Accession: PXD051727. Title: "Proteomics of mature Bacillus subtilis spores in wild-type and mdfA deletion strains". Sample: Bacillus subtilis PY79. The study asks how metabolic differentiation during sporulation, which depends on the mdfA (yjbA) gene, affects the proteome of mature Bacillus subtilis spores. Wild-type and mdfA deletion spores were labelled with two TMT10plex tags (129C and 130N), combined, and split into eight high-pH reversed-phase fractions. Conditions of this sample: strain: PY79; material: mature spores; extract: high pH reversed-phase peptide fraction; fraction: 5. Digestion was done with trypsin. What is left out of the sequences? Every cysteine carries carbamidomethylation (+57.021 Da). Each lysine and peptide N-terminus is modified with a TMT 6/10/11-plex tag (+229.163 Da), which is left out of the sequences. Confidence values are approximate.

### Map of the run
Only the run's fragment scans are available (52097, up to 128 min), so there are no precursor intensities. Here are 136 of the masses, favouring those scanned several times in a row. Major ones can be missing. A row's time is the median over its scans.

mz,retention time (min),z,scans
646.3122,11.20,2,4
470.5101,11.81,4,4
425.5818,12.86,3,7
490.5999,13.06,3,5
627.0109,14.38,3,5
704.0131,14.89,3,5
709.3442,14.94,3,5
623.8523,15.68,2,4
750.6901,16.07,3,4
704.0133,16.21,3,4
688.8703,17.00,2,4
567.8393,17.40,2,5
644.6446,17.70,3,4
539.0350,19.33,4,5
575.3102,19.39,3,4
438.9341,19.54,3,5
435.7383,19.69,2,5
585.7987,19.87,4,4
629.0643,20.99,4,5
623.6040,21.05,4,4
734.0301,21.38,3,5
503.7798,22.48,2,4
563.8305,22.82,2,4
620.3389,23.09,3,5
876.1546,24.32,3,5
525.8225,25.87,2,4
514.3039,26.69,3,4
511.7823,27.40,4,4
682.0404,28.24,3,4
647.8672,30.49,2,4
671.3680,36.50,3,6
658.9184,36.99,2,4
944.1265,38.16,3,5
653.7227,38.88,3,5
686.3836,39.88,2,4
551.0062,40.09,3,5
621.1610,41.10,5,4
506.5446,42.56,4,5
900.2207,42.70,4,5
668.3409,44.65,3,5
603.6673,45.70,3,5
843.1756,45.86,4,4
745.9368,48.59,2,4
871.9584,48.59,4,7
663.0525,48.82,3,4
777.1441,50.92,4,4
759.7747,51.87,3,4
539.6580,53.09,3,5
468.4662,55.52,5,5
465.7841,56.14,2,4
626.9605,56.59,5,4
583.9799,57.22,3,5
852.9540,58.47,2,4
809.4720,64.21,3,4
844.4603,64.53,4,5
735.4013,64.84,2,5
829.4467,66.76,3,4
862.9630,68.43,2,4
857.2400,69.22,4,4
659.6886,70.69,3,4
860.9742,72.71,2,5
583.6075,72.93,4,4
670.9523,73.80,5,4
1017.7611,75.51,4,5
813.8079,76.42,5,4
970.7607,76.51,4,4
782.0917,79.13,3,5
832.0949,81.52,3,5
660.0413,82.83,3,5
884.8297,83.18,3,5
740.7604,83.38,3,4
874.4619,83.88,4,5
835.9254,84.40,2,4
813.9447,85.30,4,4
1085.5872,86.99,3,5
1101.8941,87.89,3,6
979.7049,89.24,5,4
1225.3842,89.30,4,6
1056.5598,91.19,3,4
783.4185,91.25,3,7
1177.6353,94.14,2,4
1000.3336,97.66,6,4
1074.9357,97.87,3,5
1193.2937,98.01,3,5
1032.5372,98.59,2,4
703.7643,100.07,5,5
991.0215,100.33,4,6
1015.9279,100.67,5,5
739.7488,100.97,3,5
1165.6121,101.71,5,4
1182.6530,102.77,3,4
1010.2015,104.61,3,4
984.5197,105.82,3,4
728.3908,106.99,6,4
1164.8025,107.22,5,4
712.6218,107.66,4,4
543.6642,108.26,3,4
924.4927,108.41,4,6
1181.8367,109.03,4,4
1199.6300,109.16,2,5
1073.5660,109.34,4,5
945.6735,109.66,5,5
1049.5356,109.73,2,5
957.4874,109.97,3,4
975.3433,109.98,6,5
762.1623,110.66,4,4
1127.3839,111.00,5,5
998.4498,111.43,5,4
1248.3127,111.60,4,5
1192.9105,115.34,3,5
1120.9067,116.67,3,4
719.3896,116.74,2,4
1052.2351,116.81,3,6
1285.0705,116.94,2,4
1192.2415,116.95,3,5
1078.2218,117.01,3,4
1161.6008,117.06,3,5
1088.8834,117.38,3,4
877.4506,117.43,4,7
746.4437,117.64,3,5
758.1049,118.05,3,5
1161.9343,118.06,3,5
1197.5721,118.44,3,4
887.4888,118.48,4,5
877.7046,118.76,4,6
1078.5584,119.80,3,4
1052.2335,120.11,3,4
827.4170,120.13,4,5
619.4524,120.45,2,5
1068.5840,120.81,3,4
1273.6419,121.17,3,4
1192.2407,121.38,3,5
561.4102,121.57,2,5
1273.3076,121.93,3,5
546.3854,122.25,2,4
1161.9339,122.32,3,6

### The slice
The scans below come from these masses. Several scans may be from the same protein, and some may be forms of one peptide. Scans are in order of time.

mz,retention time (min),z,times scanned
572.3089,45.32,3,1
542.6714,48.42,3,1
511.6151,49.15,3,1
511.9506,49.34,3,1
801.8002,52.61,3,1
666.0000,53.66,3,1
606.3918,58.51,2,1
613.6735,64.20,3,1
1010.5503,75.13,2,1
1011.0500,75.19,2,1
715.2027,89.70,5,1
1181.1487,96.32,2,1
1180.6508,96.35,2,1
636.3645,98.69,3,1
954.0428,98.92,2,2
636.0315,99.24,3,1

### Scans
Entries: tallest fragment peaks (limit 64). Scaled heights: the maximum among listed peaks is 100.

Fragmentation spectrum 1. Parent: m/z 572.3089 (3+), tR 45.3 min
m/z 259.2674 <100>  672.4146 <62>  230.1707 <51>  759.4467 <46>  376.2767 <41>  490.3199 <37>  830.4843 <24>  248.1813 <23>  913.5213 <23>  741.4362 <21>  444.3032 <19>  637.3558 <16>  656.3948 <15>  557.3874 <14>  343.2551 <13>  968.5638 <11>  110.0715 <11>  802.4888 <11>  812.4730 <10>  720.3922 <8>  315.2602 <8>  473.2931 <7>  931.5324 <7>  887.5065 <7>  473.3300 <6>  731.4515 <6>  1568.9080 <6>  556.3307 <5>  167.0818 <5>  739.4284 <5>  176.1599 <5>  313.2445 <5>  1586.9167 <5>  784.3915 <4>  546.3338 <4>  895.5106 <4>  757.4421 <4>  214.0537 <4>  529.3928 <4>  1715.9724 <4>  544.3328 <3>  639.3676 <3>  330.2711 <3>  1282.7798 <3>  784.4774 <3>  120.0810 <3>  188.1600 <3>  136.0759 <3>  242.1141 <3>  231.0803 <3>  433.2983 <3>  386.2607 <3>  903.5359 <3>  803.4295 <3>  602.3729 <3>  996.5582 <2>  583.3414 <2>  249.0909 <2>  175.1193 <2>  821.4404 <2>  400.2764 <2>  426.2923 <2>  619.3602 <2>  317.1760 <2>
Peaks accounted for: 376.2767 y1; 490.3199 y2; 637.3558 y3; 784.3915 y4; 343.2551 b1; 444.3032 b2; 557.3874 b3; 672.4146 b4; 759.4467 b5; 830.4843 b6; 931.5324 b7; 473.2931 y2-NH3; 720.3922 y4-CH4SO; 821.4404 y5-CH4SO; 426.2923 b2-H2O; 741.4362 b5-H2O; 812.4730 b6-H2O; 913.5213 b7-H2O; 315.2602 a1; 529.3928 a3; 731.4515 a5; 802.4888 a6; 903.5359 a7; 231.0803 internal TM[Oxidation]-H2O; 249.0909 internal TM[Oxidation]; 230.1707 whole tag
Leading candidate: ITIDSATM[Oxidation]M[Oxidation]NK
Confidence: 99%
Protein: 1-deoxy-D-xylulose 5-phosphate reductoisomerase (dxr, O31753)

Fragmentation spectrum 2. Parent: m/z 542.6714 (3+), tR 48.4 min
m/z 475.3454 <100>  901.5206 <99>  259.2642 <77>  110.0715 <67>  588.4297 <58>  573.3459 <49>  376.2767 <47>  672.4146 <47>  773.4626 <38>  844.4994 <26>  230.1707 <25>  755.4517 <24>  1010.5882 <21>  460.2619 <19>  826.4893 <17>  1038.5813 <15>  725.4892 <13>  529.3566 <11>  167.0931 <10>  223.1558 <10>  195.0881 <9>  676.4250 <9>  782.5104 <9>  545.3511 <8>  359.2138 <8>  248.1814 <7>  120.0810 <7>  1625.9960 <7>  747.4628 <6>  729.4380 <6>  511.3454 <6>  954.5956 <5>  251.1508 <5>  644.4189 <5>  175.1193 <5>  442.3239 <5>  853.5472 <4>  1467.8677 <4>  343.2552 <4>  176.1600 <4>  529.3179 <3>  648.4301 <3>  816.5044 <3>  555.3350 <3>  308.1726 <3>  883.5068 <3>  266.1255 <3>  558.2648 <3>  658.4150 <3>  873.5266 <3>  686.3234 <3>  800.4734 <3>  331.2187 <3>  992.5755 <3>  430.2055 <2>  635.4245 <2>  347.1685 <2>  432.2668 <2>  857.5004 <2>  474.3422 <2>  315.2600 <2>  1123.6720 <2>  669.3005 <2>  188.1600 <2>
Peaks accounted for: 376.2767 y1; 475.3454 y2; 588.4297 y3; 725.4892 y4; 782.5104 y5; 853.5472 y6; 954.5956 y7; 359.2138 b1; 460.2619 b2; 573.3459 b3; 672.4146 b4; 773.4626 b5; 844.4994 b6; 901.5206 b7; 1038.5813 b8; 555.3350 b3-H2O; 755.4517 b5-H2O; 826.4893 b6-H2O; 883.5068 b7-H2O; 331.2187 a1; 432.2668 a2; 545.3511 a3; 644.4189 a4; 816.5044 a6; 873.5266 a7; 1010.5882 a8; 1625.9960 prec; 167.0931 internal GH-CO; 195.0881 internal GH; 223.1558 internal HI-CO; 251.1508 internal HI; 266.1255 internal AGH; 308.1726 internal GHI; 110.0715 H immonium; 230.1707 whole tag
Leading candidate: ETLVTAGHIVK
Confidence: 99%
Protein: 1-deoxy-D-xylulose 5-phosphate reductoisomerase (dxr, O31753)

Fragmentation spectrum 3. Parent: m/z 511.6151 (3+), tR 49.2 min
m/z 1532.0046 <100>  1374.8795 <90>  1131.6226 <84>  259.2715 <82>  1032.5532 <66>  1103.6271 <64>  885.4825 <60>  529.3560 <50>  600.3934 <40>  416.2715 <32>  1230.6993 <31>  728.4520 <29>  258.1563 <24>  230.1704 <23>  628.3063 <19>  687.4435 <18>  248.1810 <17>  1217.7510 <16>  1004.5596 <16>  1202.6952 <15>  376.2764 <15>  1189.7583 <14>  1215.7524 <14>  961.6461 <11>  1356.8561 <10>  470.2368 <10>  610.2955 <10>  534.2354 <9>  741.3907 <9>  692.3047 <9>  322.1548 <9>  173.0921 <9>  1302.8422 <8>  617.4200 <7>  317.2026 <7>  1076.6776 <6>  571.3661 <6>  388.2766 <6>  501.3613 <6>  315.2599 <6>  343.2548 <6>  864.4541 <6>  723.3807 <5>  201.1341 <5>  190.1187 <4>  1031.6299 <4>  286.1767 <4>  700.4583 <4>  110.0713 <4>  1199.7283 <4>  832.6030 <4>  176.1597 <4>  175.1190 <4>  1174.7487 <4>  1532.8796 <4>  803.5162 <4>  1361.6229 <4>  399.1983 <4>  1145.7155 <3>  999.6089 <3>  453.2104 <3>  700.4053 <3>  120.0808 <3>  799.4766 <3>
Peaks accounted for: 175.1190 y1; 322.1548 y2; 534.2354 y4; 692.3047 y6; 317.2026 b1; 416.2715 b2; 529.3560 b3; 600.3934 b4; 728.4520 b5; 999.6089 b8; 258.1563 y2-CH4SO; 470.2368 y4-CH4SO; 628.3063 y6-CH4SO; 741.3907 y7-CH4SO; 388.2766 a2; 501.3613 a3; 700.4583 a5; 230.1704 whole tag
Leading candidate: SVIAQLGTPDM[Oxidation]R
Confidence: 99%
Protein: 1-deoxy-D-xylulose 5-phosphate reductoisomerase (dxr, O31753)

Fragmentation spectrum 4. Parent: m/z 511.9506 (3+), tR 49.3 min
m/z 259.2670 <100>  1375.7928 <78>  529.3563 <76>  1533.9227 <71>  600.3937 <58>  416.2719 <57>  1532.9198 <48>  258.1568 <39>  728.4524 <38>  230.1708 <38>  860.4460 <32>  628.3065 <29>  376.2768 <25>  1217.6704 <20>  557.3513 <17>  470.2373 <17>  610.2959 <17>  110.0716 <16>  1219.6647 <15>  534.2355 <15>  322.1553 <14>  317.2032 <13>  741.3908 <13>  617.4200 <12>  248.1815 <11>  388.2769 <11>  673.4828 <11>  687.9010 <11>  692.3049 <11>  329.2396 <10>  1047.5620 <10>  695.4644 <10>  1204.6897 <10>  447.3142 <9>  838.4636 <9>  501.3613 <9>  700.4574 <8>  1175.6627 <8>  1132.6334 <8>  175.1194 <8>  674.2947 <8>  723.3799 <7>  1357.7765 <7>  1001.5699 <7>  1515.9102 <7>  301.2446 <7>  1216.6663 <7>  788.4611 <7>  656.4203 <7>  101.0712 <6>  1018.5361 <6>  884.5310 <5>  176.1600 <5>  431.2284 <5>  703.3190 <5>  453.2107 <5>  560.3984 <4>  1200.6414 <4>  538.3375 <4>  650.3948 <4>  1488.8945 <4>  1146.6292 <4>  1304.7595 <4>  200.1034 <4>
Peaks accounted for: 175.1194 y1; 322.1553 y2; 534.2355 y4; 692.3049 y6; 317.2032 b1; 416.2719 b2; 529.3563 b3; 600.3937 b4; 728.4524 b5; 258.1568 y2-CH4SO; 470.2373 y4-CH4SO; 628.3065 y6-CH4SO; 674.2947 y6-H2O; 741.3908 y7-CH4SO; 388.2769 a2; 501.3613 a3; 700.4574 a5; 101.0712 Q immonium; 230.1708 whole tag
Leading candidate: SVIAQLGTPDM[Oxidation]R with an M+1 precursor
Confidence: 99%
Protein: 1-deoxy-D-xylulose 5-phosphate reductoisomerase (dxr, O31753)

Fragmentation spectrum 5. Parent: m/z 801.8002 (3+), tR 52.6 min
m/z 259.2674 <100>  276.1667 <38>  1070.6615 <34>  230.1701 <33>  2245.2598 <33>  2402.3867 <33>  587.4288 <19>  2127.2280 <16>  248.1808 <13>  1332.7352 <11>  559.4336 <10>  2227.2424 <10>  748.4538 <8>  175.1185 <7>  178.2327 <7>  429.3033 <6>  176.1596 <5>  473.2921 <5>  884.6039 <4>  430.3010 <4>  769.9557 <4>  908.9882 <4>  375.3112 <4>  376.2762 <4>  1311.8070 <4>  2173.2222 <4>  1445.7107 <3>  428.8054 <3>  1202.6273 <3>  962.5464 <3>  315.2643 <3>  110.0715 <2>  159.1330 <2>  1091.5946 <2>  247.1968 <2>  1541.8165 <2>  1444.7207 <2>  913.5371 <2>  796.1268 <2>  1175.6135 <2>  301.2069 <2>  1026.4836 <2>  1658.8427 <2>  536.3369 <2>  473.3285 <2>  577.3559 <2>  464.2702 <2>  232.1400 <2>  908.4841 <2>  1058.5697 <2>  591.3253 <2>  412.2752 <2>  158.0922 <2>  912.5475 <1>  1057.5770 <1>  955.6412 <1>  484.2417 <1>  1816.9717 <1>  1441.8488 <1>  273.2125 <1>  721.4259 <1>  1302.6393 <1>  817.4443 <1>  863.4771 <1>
Peaks accounted for: 175.1185 y1; 276.1667 y2; 748.4538 y4; 863.4771 y5; 962.5464 y6; 1091.5946 y7; 1332.7352 y9; 908.4841 y14²⁺; 587.4288 b1; 884.6039 b4; 955.6412 b5; 1070.6615 b6; 1311.8070 b8; 2127.2280 b13; 158.0922 y1-NH3; 1202.6273 y8-NH3; 559.4336 a1; 2402.3867 prec; 484.2417 internal PSLAD; 230.1701 whole tag; 908.9882 y14²⁺ isotope
Leading candidate: KPSLADIQEVDKDTR with an M+1 precursor
Confidence: 99%
Protein: 1-deoxy-D-xylulose 5-phosphate reductoisomerase (dxr, O31753)

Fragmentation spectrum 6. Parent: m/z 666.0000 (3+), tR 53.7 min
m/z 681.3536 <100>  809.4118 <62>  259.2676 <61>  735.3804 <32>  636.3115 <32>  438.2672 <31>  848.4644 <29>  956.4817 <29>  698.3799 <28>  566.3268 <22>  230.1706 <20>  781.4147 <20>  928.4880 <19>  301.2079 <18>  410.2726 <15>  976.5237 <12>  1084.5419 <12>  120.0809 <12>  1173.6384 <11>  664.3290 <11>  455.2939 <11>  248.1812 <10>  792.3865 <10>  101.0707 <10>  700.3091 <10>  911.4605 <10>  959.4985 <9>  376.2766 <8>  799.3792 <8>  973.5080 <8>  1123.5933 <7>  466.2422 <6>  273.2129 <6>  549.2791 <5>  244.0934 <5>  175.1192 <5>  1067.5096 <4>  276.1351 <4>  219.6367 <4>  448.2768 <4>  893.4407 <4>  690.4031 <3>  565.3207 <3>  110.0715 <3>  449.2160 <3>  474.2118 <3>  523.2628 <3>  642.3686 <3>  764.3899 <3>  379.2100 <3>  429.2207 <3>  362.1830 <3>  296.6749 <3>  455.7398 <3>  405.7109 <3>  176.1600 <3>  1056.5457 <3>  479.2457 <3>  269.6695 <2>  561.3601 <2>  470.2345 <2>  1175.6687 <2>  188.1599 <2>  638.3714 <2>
Peaks accounted for: 175.1192 y1; 379.2100 y3; 466.2422 y4; 700.3091 y6; 799.3792 y7; 301.2079 b1; 438.2672 b2; 219.6367 b2²⁺; 566.3268 b3; 681.3536 b4; 809.4118 b5; 956.4817 b6; 1084.5419 b7; 362.1830 y3-NH3; 449.2160 y4-NH3; 549.2791 y5-CH4SO; 636.3115 y6-CH4SO; 735.3804 y7-CH4SO; 848.4644 y8-CH4SO; 976.5237 y9-CH4SO; 1123.5933 y10-CH4SO; 664.3290 b4-NH3; 792.3865 b5-NH3; 470.2345 b6-NH3²⁺; 1067.5096 b7-NH3; 273.2129 a1; 410.2726 a2; 781.4147 a5; 928.4880 a6; 1056.5457 a7; 244.0934 internal QD; 276.1351 internal QF; 101.0707 Q immonium; 110.0715 H immonium; 120.0809 F immonium; 230.1706 whole tag
Leading candidate: AHQDQFQLVSM[Oxidation]SFGR
Confidence: 99%
Protein: 1-deoxy-D-xylulose 5-phosphate reductoisomerase (dxr, O31753)

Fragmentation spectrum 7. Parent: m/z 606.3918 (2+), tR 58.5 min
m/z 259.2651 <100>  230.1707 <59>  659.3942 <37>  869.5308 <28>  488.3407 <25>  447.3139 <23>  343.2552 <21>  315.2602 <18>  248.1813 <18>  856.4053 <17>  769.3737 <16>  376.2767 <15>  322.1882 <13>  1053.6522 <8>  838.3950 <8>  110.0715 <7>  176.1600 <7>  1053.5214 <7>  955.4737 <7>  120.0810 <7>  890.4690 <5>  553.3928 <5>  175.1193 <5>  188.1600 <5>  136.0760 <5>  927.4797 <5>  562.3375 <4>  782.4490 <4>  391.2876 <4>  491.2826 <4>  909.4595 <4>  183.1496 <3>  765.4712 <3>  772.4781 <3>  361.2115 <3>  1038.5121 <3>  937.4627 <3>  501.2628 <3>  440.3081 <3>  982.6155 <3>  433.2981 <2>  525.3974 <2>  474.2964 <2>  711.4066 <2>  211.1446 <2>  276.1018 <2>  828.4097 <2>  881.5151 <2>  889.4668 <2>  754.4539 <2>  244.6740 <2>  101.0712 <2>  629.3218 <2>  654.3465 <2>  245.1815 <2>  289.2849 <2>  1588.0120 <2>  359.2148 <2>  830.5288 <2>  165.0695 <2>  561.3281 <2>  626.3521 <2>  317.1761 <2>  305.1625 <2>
Peaks accounted for: 376.2767 y1; 447.3139 y2; 562.3375 y3; 659.3942 y4; 772.4781 y5; 869.5308 y6; 343.2552 b1; 440.3081 b2; 553.3928 b3; 765.4712 b5; 315.2602 a1; 525.3974 a3; 230.1707 whole tag
Leading candidate: LPLPDAK
Confidence: 99%
Protein: 1-deoxy-D-xylulose 5-phosphate reductoisomerase (dxr, O31753)

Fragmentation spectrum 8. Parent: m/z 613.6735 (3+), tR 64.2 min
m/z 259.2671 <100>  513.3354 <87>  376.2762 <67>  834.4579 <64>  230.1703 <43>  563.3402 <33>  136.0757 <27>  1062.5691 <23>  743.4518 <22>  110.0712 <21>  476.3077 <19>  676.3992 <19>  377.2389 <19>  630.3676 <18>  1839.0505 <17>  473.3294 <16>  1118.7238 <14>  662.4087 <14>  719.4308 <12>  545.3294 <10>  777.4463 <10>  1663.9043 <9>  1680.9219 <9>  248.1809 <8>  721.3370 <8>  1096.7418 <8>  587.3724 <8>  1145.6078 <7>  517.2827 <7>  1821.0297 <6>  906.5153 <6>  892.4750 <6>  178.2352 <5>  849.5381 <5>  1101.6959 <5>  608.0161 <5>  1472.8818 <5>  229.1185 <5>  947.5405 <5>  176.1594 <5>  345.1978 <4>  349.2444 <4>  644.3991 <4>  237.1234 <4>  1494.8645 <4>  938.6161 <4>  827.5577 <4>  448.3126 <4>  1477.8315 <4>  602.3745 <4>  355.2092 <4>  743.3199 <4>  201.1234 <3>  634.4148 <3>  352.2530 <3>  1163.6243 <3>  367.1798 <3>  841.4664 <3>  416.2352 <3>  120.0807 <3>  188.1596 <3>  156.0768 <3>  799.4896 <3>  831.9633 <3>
Peaks accounted for: 376.2762 y1; 513.3354 y2; 676.3992 y3; 777.4463 y4; 892.4750 y5; 377.2389 b1; 476.3077 b2; 563.3402 b3; 662.4087 b4; 719.4308 b5; 834.4579 b6; 947.5405 b7; 1062.5691 b8; 1163.6243 b9; 545.3294 b3-H2O; 644.3991 b4-H2O; 1145.6078 b9-H2O; 349.2444 a1; 448.3126 a2; 634.4148 a4; 201.1234 internal DL-CO; 229.1185 internal DL; 110.0712 H immonium; 120.0807 F immonium; 136.0757 Y immonium; 230.1703 whole tag
Leading candidate: FVSVGDLDTYHK
Confidence: 99%
Protein: 1-deoxy-D-xylulose 5-phosphate reductoisomerase (dxr, O31753)

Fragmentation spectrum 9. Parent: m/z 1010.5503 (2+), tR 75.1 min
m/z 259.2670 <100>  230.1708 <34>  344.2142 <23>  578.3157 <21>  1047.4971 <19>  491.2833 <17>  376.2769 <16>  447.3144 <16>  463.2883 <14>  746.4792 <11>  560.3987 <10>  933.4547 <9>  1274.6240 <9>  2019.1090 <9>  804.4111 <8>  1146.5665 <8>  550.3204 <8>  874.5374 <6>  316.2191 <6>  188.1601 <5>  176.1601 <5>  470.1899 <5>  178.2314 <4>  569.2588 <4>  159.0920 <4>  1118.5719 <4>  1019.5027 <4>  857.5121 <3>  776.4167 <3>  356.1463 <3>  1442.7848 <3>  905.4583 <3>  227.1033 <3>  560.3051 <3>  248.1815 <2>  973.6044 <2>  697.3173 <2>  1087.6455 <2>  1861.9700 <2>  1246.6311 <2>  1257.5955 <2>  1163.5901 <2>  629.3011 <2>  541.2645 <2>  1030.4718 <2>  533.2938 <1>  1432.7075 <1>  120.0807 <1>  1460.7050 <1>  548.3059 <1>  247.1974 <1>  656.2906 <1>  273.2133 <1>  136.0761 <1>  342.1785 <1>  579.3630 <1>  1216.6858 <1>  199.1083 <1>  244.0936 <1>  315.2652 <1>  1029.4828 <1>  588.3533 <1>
Peaks accounted for: 376.2769 y1; 447.3144 y2; 560.3987 y3; 746.4792 y4; 874.5374 y5; 973.6044 y6; 1087.6455 y7; 1216.6858 y8; 1442.7848 y10; 344.2142 b1; 491.2833 b2; 578.3157 b3; 804.4111 b5; 933.4547 b6; 1047.4971 b7; 1146.5665 b8; 1274.6240 b9; 1460.7050 b10; 857.5121 y5-NH3; 560.3051 b3-H2O; 1029.4828 b7-H2O; 1030.4718 b7-NH3; 1257.5955 b9-NH3; 316.2191 a1; 463.2883 a2; 550.3204 a3; 776.4167 a5; 905.4583 a6; 1019.5027 a7; 1118.5719 a8; 1246.6311 a9; 1432.7075 a10; 199.1083 internal PE-CO; 227.1033 internal PE; 244.0936 internal EN; 342.1785 internal NVQ; 356.1463 internal PEE; 470.1899 internal PEEN; 569.2588 internal PEENV; 697.3173 internal PEENVQ; 120.0807 F immonium; 159.0920 W immonium; 230.1708 whole tag
Leading candidate: NFSPEENVQWLAK
Confidence: 99%
Protein: dTTP/UTP pyrophosphatase (maf, Q02169)

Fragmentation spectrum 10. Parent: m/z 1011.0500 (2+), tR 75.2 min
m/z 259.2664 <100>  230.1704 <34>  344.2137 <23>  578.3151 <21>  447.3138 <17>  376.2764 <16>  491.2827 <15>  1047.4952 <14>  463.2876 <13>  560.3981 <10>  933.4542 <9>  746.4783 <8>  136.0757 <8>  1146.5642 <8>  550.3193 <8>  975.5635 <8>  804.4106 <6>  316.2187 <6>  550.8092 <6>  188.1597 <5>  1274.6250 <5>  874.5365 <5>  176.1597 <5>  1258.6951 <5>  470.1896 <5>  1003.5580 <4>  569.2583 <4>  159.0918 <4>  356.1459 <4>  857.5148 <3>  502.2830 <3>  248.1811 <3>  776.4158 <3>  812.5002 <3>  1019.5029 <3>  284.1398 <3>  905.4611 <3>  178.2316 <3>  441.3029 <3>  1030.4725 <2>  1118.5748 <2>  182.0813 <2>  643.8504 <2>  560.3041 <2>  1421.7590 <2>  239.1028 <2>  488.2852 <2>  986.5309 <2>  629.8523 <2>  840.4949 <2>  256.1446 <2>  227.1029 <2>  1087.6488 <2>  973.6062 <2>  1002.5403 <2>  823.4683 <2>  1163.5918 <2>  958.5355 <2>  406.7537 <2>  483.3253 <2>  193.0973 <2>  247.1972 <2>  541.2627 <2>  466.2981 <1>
Peaks accounted for: 376.2764 y1; 447.3138 y2; 560.3981 y3; 746.4783 y4; 874.5365 y5; 973.6062 y6; 1087.6488 y7; 344.2137 b1; 491.2827 b2; 578.3151 b3; 804.4106 b5; 933.4542 b6; 1047.4952 b7; 1146.5642 b8; 1274.6250 b9; 857.5148 y5-NH3; 560.3041 b3-H2O; 1030.4725 b7-NH3; 316.2187 a1; 463.2876 a2; 550.3193 a3; 776.4158 a5; 905.4611 a6; 1019.5029 a7; 1118.5748 a8; 227.1029 internal PE; 356.1459 internal PEE; 470.1896 internal PEEN; 569.2583 internal PEENV; 159.0918 W immonium; 230.1704 whole tag
Leading candidate: NFSPEENVQWLAK with an M+1 precursor
Confidence: 99%
Protein: dTTP/UTP pyrophosphatase (maf, Q02169)

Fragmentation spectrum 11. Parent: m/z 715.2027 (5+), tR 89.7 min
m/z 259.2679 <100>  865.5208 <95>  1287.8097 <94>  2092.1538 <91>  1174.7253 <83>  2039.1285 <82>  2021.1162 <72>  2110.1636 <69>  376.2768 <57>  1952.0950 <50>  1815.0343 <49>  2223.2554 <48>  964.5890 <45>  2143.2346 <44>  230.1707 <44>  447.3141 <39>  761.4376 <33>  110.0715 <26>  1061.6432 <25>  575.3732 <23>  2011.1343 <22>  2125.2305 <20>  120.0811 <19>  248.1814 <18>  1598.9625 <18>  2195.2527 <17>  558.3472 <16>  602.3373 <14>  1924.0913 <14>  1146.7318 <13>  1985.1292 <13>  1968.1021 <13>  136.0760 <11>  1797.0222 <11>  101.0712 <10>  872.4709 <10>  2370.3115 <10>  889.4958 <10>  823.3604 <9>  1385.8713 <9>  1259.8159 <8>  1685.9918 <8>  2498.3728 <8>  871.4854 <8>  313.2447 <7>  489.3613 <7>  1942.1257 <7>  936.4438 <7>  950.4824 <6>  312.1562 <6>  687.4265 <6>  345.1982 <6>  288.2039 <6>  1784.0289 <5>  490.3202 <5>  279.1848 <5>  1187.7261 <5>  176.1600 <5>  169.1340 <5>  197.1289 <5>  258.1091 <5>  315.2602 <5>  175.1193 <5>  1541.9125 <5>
Peaks accounted for: 376.2768 y1; 447.3141 y2; 575.3732 y3; 761.4376 y5; 889.4958 y6; 865.5208 b3; 964.5890 b4; 1061.6432 b5; 1174.7253 b6; 1287.8097 b7; 1598.9625 b10; 1685.9918 b11; 1815.0343 b12; 1952.0950 b13; 2039.1285 b14; 2110.1636 b15; 2223.2554 b16; 2370.3115 b17; 2498.3728 b18; 558.3472 y3-NH3; 871.4854 y6-H2O; 872.4709 y6-NH3; 1797.0222 b12-H2O; 2021.1162 b14-H2O; 2092.1538 b15-H2O; 1146.7318 a6; 1259.8159 a7; 1924.0913 a13; 2011.1343 a14; 2195.2527 a16; 169.1340 internal VP-CO; 197.1289 internal VP; 258.1091 internal EQ; 312.1562 internal DVP; 101.0712 Q immonium; 110.0715 H immonium; 120.0811 F immonium; 136.0760 Y immonium; 230.1707 whole tag
Leading candidate: KYDVPLLPVDSEHSAIFQALQGEQAK with an M+1 precursor
Confidence: 98%
Protein: 1-deoxy-D-xylulose 5-phosphate reductoisomerase (dxr, O31753)

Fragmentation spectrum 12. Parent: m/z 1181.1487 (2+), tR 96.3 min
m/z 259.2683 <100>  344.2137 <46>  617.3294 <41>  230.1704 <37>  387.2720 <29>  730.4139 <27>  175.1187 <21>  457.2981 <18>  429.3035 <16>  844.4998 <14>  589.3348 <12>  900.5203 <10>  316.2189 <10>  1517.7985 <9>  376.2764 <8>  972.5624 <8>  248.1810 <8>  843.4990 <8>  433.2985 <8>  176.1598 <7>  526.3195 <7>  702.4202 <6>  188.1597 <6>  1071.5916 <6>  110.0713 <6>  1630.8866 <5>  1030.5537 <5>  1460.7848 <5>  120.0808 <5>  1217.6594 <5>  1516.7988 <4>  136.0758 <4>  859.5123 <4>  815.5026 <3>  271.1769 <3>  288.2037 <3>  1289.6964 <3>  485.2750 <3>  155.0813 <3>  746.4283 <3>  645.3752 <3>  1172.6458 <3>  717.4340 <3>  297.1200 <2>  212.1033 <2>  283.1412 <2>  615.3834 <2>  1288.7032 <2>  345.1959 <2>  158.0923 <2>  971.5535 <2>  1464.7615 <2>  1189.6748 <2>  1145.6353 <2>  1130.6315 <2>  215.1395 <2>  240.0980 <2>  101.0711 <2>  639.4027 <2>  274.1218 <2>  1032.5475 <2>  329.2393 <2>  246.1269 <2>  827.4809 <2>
Peaks accounted for: 175.1187 y1; 288.2037 y2; 387.2720 y3; 615.3834 y5; 1030.5537 y9; 1516.7988 y15; 344.2137 b1; 457.2981 b2; 617.3294 b3; 730.4139 b4; 843.4990 b5; 900.5203 b6; 971.5535 b7; 158.0923 y1-NH3; 271.1769 y2-NH3; 485.2750 y4-NH3; 316.2189 a1; 429.3035 a2; 589.3348 a3; 702.4202 a4; 815.5026 a5; 215.1395 internal TL; 246.1269 internal IC-CO; 274.1218 internal IC; 101.0711 Q immonium; 230.1704 whole tag; 844.4998 b5 isotope; 972.5624 b7 isotope; 1517.7985 y15 isotope
Leading candidate: NICLLGATGSIGEQTLDVLR with an M+2 precursor
Confidence: 99%
Protein: 1-deoxy-D-xylulose 5-phosphate reductoisomerase (dxr, O31753)

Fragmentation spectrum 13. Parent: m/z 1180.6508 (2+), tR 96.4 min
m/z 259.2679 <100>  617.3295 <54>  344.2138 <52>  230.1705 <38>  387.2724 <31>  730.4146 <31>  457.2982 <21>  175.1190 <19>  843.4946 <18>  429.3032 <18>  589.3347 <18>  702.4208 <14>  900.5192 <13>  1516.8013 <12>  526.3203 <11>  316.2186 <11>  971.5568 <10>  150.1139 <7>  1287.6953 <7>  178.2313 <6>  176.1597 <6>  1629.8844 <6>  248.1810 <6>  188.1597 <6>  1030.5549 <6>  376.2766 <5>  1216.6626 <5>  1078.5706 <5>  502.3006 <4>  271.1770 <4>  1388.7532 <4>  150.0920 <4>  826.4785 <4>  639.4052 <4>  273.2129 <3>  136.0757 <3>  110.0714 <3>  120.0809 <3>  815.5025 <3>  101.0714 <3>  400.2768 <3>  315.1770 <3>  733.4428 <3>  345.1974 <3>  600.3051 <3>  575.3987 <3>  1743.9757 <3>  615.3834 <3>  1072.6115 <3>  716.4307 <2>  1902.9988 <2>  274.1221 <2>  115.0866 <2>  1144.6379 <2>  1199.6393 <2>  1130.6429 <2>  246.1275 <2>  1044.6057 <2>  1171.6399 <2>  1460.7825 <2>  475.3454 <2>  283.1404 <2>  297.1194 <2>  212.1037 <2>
Peaks accounted for: 175.1190 y1; 387.2724 y3; 502.3006 y4; 615.3834 y5; 716.4307 y6; 1030.5549 y9; 1287.6953 y12; 1388.7532 y13; 1516.8013 y15; 1629.8844 y16; 1902.9988 y18; 344.2138 b1; 457.2982 b2; 617.3295 b3; 730.4146 b4; 843.4946 b5; 900.5192 b6; 971.5568 b7; 1072.6115 b8; 1216.6626 b10; 271.1770 y2-NH3; 600.3051 b3-NH3; 826.4785 b5-NH3; 1199.6393 b10-NH3; 316.2186 a1; 429.3032 a2; 589.3347 a3; 702.4208 a4; 815.5025 a5; 1044.6057 a8; 1171.6399 prec-NH3²⁺; 246.1275 internal IC-CO; 274.1221 internal IC; 101.0714 Q immonium; 230.1705 whole tag
Leading candidate: NICLLGATGSIGEQTLDVLR with an M+1 precursor
Confidence: 99%
Protein: 1-deoxy-D-xylulose 5-phosphate reductoisomerase (dxr, O31753)

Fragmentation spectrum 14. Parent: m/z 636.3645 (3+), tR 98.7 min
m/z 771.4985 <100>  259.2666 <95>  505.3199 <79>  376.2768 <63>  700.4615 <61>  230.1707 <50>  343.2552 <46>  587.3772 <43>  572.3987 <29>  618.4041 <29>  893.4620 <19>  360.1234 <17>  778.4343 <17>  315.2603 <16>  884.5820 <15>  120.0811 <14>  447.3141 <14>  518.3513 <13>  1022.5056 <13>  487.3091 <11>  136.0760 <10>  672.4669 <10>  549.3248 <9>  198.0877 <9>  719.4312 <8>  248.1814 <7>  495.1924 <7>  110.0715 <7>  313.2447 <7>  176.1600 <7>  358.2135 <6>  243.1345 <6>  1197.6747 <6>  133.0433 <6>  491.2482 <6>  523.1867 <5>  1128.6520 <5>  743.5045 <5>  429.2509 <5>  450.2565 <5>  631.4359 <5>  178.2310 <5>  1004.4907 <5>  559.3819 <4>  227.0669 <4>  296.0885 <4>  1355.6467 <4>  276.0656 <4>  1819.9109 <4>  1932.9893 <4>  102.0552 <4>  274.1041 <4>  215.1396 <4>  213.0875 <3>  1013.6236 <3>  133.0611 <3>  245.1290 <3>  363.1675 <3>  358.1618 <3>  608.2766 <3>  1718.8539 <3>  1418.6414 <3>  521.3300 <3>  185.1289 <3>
Peaks accounted for: 376.2768 y1; 505.3199 y2; 618.4041 y3; 778.4343 y4; 893.4620 y5; 1022.5056 y6; 343.2552 b1; 587.3772 b3; 700.4615 b4; 771.4985 b5; 884.5820 b6; 1013.6236 b7; 1128.6520 b8; 487.3091 y2-H2O; 1004.4907 y6-H2O; 315.2603 a1; 559.3819 a3; 672.4669 a4; 743.5045 a5; 185.1289 internal LA; 215.1396 internal IE-CO; 243.1345 internal IE; 245.1290 internal PF; 276.0656 internal DC; 358.1618 internal IED; 358.2135 internal PFL; 429.2509 internal PFLA; 102.0552 E immonium; 120.0811 F immonium; 133.0433 C(cam) immonium; 230.1707 whole tag
Leading candidate: IPFLAIEDCIEK with an M+1 precursor
Confidence: 99%
Protein: 1-deoxy-D-xylulose 5-phosphate reductoisomerase (dxr, O31753)

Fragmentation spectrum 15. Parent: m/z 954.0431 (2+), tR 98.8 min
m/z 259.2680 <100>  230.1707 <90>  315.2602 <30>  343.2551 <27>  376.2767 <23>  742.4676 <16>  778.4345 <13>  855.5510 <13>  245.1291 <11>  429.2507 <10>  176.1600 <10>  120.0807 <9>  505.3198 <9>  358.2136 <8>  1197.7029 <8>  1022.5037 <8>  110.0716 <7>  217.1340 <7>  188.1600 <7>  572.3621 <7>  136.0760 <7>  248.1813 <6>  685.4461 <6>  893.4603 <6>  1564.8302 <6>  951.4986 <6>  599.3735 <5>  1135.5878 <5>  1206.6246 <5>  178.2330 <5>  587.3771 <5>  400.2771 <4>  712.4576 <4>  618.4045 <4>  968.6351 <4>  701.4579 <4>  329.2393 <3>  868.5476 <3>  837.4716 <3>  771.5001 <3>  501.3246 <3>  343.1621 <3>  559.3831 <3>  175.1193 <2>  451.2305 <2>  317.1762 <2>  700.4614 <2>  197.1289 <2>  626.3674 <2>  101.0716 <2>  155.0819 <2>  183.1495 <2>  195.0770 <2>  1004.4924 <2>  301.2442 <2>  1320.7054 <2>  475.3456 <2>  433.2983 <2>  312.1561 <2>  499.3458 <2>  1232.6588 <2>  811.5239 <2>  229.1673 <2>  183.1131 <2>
Peaks accounted for: 376.2767 y1; 505.3198 y2; 618.4045 y3; 778.4345 y4; 893.4603 y5; 1022.5037 y6; 1135.5878 y7; 1206.6246 y8; 343.2551 b1; 587.3771 b3; 700.4614 b4; 771.5001 b5; 1004.4924 y6-H2O; 315.2602 a1; 559.3831 a3; 358.2136 internal PFL; 429.2507 internal PFLA; 120.0807 F immonium; 230.1707 whole tag
Leading candidate: IPFLAIEDCIEK with an M+1 precursor
Confidence: 99%
Protein: 1-deoxy-D-xylulose 5-phosphate reductoisomerase (dxr, O31753)

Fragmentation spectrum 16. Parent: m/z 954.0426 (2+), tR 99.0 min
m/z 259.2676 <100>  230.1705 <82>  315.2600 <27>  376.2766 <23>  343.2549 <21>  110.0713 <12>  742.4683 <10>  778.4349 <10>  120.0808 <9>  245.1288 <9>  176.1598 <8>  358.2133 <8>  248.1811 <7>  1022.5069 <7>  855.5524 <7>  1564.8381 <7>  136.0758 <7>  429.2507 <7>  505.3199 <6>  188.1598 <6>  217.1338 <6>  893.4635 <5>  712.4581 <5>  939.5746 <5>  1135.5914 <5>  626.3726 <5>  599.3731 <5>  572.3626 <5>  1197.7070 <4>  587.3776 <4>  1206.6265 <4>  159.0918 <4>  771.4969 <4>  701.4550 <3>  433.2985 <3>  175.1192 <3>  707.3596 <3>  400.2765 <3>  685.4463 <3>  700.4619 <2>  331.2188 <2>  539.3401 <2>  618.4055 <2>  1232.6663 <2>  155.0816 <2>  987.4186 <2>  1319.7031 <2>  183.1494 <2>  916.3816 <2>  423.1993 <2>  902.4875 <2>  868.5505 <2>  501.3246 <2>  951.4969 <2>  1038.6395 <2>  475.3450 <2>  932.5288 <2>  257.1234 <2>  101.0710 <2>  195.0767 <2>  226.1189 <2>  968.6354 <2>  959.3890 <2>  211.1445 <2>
Peaks accounted for: 376.2766 y1; 505.3199 y2; 618.4055 y3; 778.4349 y4; 893.4635 y5; 1022.5069 y6; 1135.5914 y7; 1206.6265 y8; 1319.7031 y9; 343.2549 b1; 587.3776 b3; 700.4619 b4; 771.4969 b5; 315.2600 a1; 358.2133 internal PFL; 429.2507 internal PFLA; 120.0808 F immonium; 230.1705 whole tag
Leading candidate: IPFLAIEDCIEK with an M+1 precursor
Confidence: 99%
Protein: 1-deoxy-D-xylulose 5-phosphate reductoisomerase (dxr, O31753)

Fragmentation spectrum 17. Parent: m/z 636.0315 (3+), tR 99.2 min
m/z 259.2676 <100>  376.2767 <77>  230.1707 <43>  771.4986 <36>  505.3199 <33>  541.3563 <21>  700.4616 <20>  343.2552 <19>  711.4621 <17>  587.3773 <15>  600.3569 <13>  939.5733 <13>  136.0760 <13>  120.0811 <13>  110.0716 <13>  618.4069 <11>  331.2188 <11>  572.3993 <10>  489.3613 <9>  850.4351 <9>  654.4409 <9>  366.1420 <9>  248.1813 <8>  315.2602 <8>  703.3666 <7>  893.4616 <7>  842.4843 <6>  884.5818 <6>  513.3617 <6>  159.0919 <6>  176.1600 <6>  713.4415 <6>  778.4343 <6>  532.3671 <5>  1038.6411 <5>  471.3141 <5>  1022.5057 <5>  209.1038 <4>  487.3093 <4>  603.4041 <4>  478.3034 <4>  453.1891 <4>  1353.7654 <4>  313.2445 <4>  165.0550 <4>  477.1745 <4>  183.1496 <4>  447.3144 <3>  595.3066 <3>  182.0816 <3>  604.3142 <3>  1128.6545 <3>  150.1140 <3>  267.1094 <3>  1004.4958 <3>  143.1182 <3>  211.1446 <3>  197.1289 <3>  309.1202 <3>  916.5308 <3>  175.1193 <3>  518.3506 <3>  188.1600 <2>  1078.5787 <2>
Peaks accounted for: 376.2767 y1; 505.3199 y2; 618.4069 y3; 778.4343 y4; 893.4616 y5; 1022.5057 y6; 343.2552 b1; 587.3773 b3; 700.4616 b4; 771.4986 b5; 884.5818 b6; 1128.6545 b8; 487.3093 y2-H2O; 1004.4958 y6-H2O; 595.3066 y8-NH3²⁺; 315.2602 a1; 120.0811 F immonium; 230.1707 whole tag
Leading candidate: IPFLAIEDCIEK
Confidence: 99%
Protein: 1-deoxy-D-xylulose 5-phosphate reductoisomerase (dxr, O31753)

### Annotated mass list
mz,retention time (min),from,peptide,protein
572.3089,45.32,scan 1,ITIDSATM[Oxidation]M[Oxidation]NK,dxr
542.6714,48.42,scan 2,ETLVTAGHIVK,dxr
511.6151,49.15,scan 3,SVIAQLGTPDM[Oxidation]R,dxr
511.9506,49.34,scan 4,SVIAQLGTPDM[Oxidation]R with an M+1 precursor,dxr
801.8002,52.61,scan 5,KPSLADIQEVDKDTR with an M+1 precursor,dxr
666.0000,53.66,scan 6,AHQDQFQLVSM[Oxidation]SFGR,dxr
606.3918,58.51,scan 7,LPLPDAK,dxr
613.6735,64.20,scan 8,FVSVGDLDTYHK,dxr
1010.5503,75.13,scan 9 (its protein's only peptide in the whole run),NFSPEENVQWLAK,maf (rests on one peptide)
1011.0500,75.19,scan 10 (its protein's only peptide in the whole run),NFSPEENVQWLAK with an M+1 precursor,maf (rests on one peptide)
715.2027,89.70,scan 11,KYDVPLLPVDSEHSAIFQALQGEQAK with an M+1 precursor,dxr
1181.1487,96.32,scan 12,NICLLGATGSIGEQTLDVLR with an M+2 precursor,dxr
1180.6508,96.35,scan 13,NICLLGATGSIGEQTLDVLR with an M+1 precursor,dxr
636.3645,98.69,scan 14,IPFLAIEDCIEK with an M+1 precursor,dxr
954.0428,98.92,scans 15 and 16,IPFLAIEDCIEK with an M+1 precursor,dxr
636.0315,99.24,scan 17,IPFLAIEDCIEK,dxr

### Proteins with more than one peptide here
- Scans 1, 2, 3, 4, 5, 6, 7, 8, 11, 12, 13, 14, 15, 16 and 17: 10 peptides of 1-deoxy-D-xylulose 5-phosphate reductoisomerase (dxr, O31753). These scans cover residues 3-37, 53-64, 124-134, 139-164, 206-216, 254-265, 278-284, 340-351 and 361-375 of its 383 residues.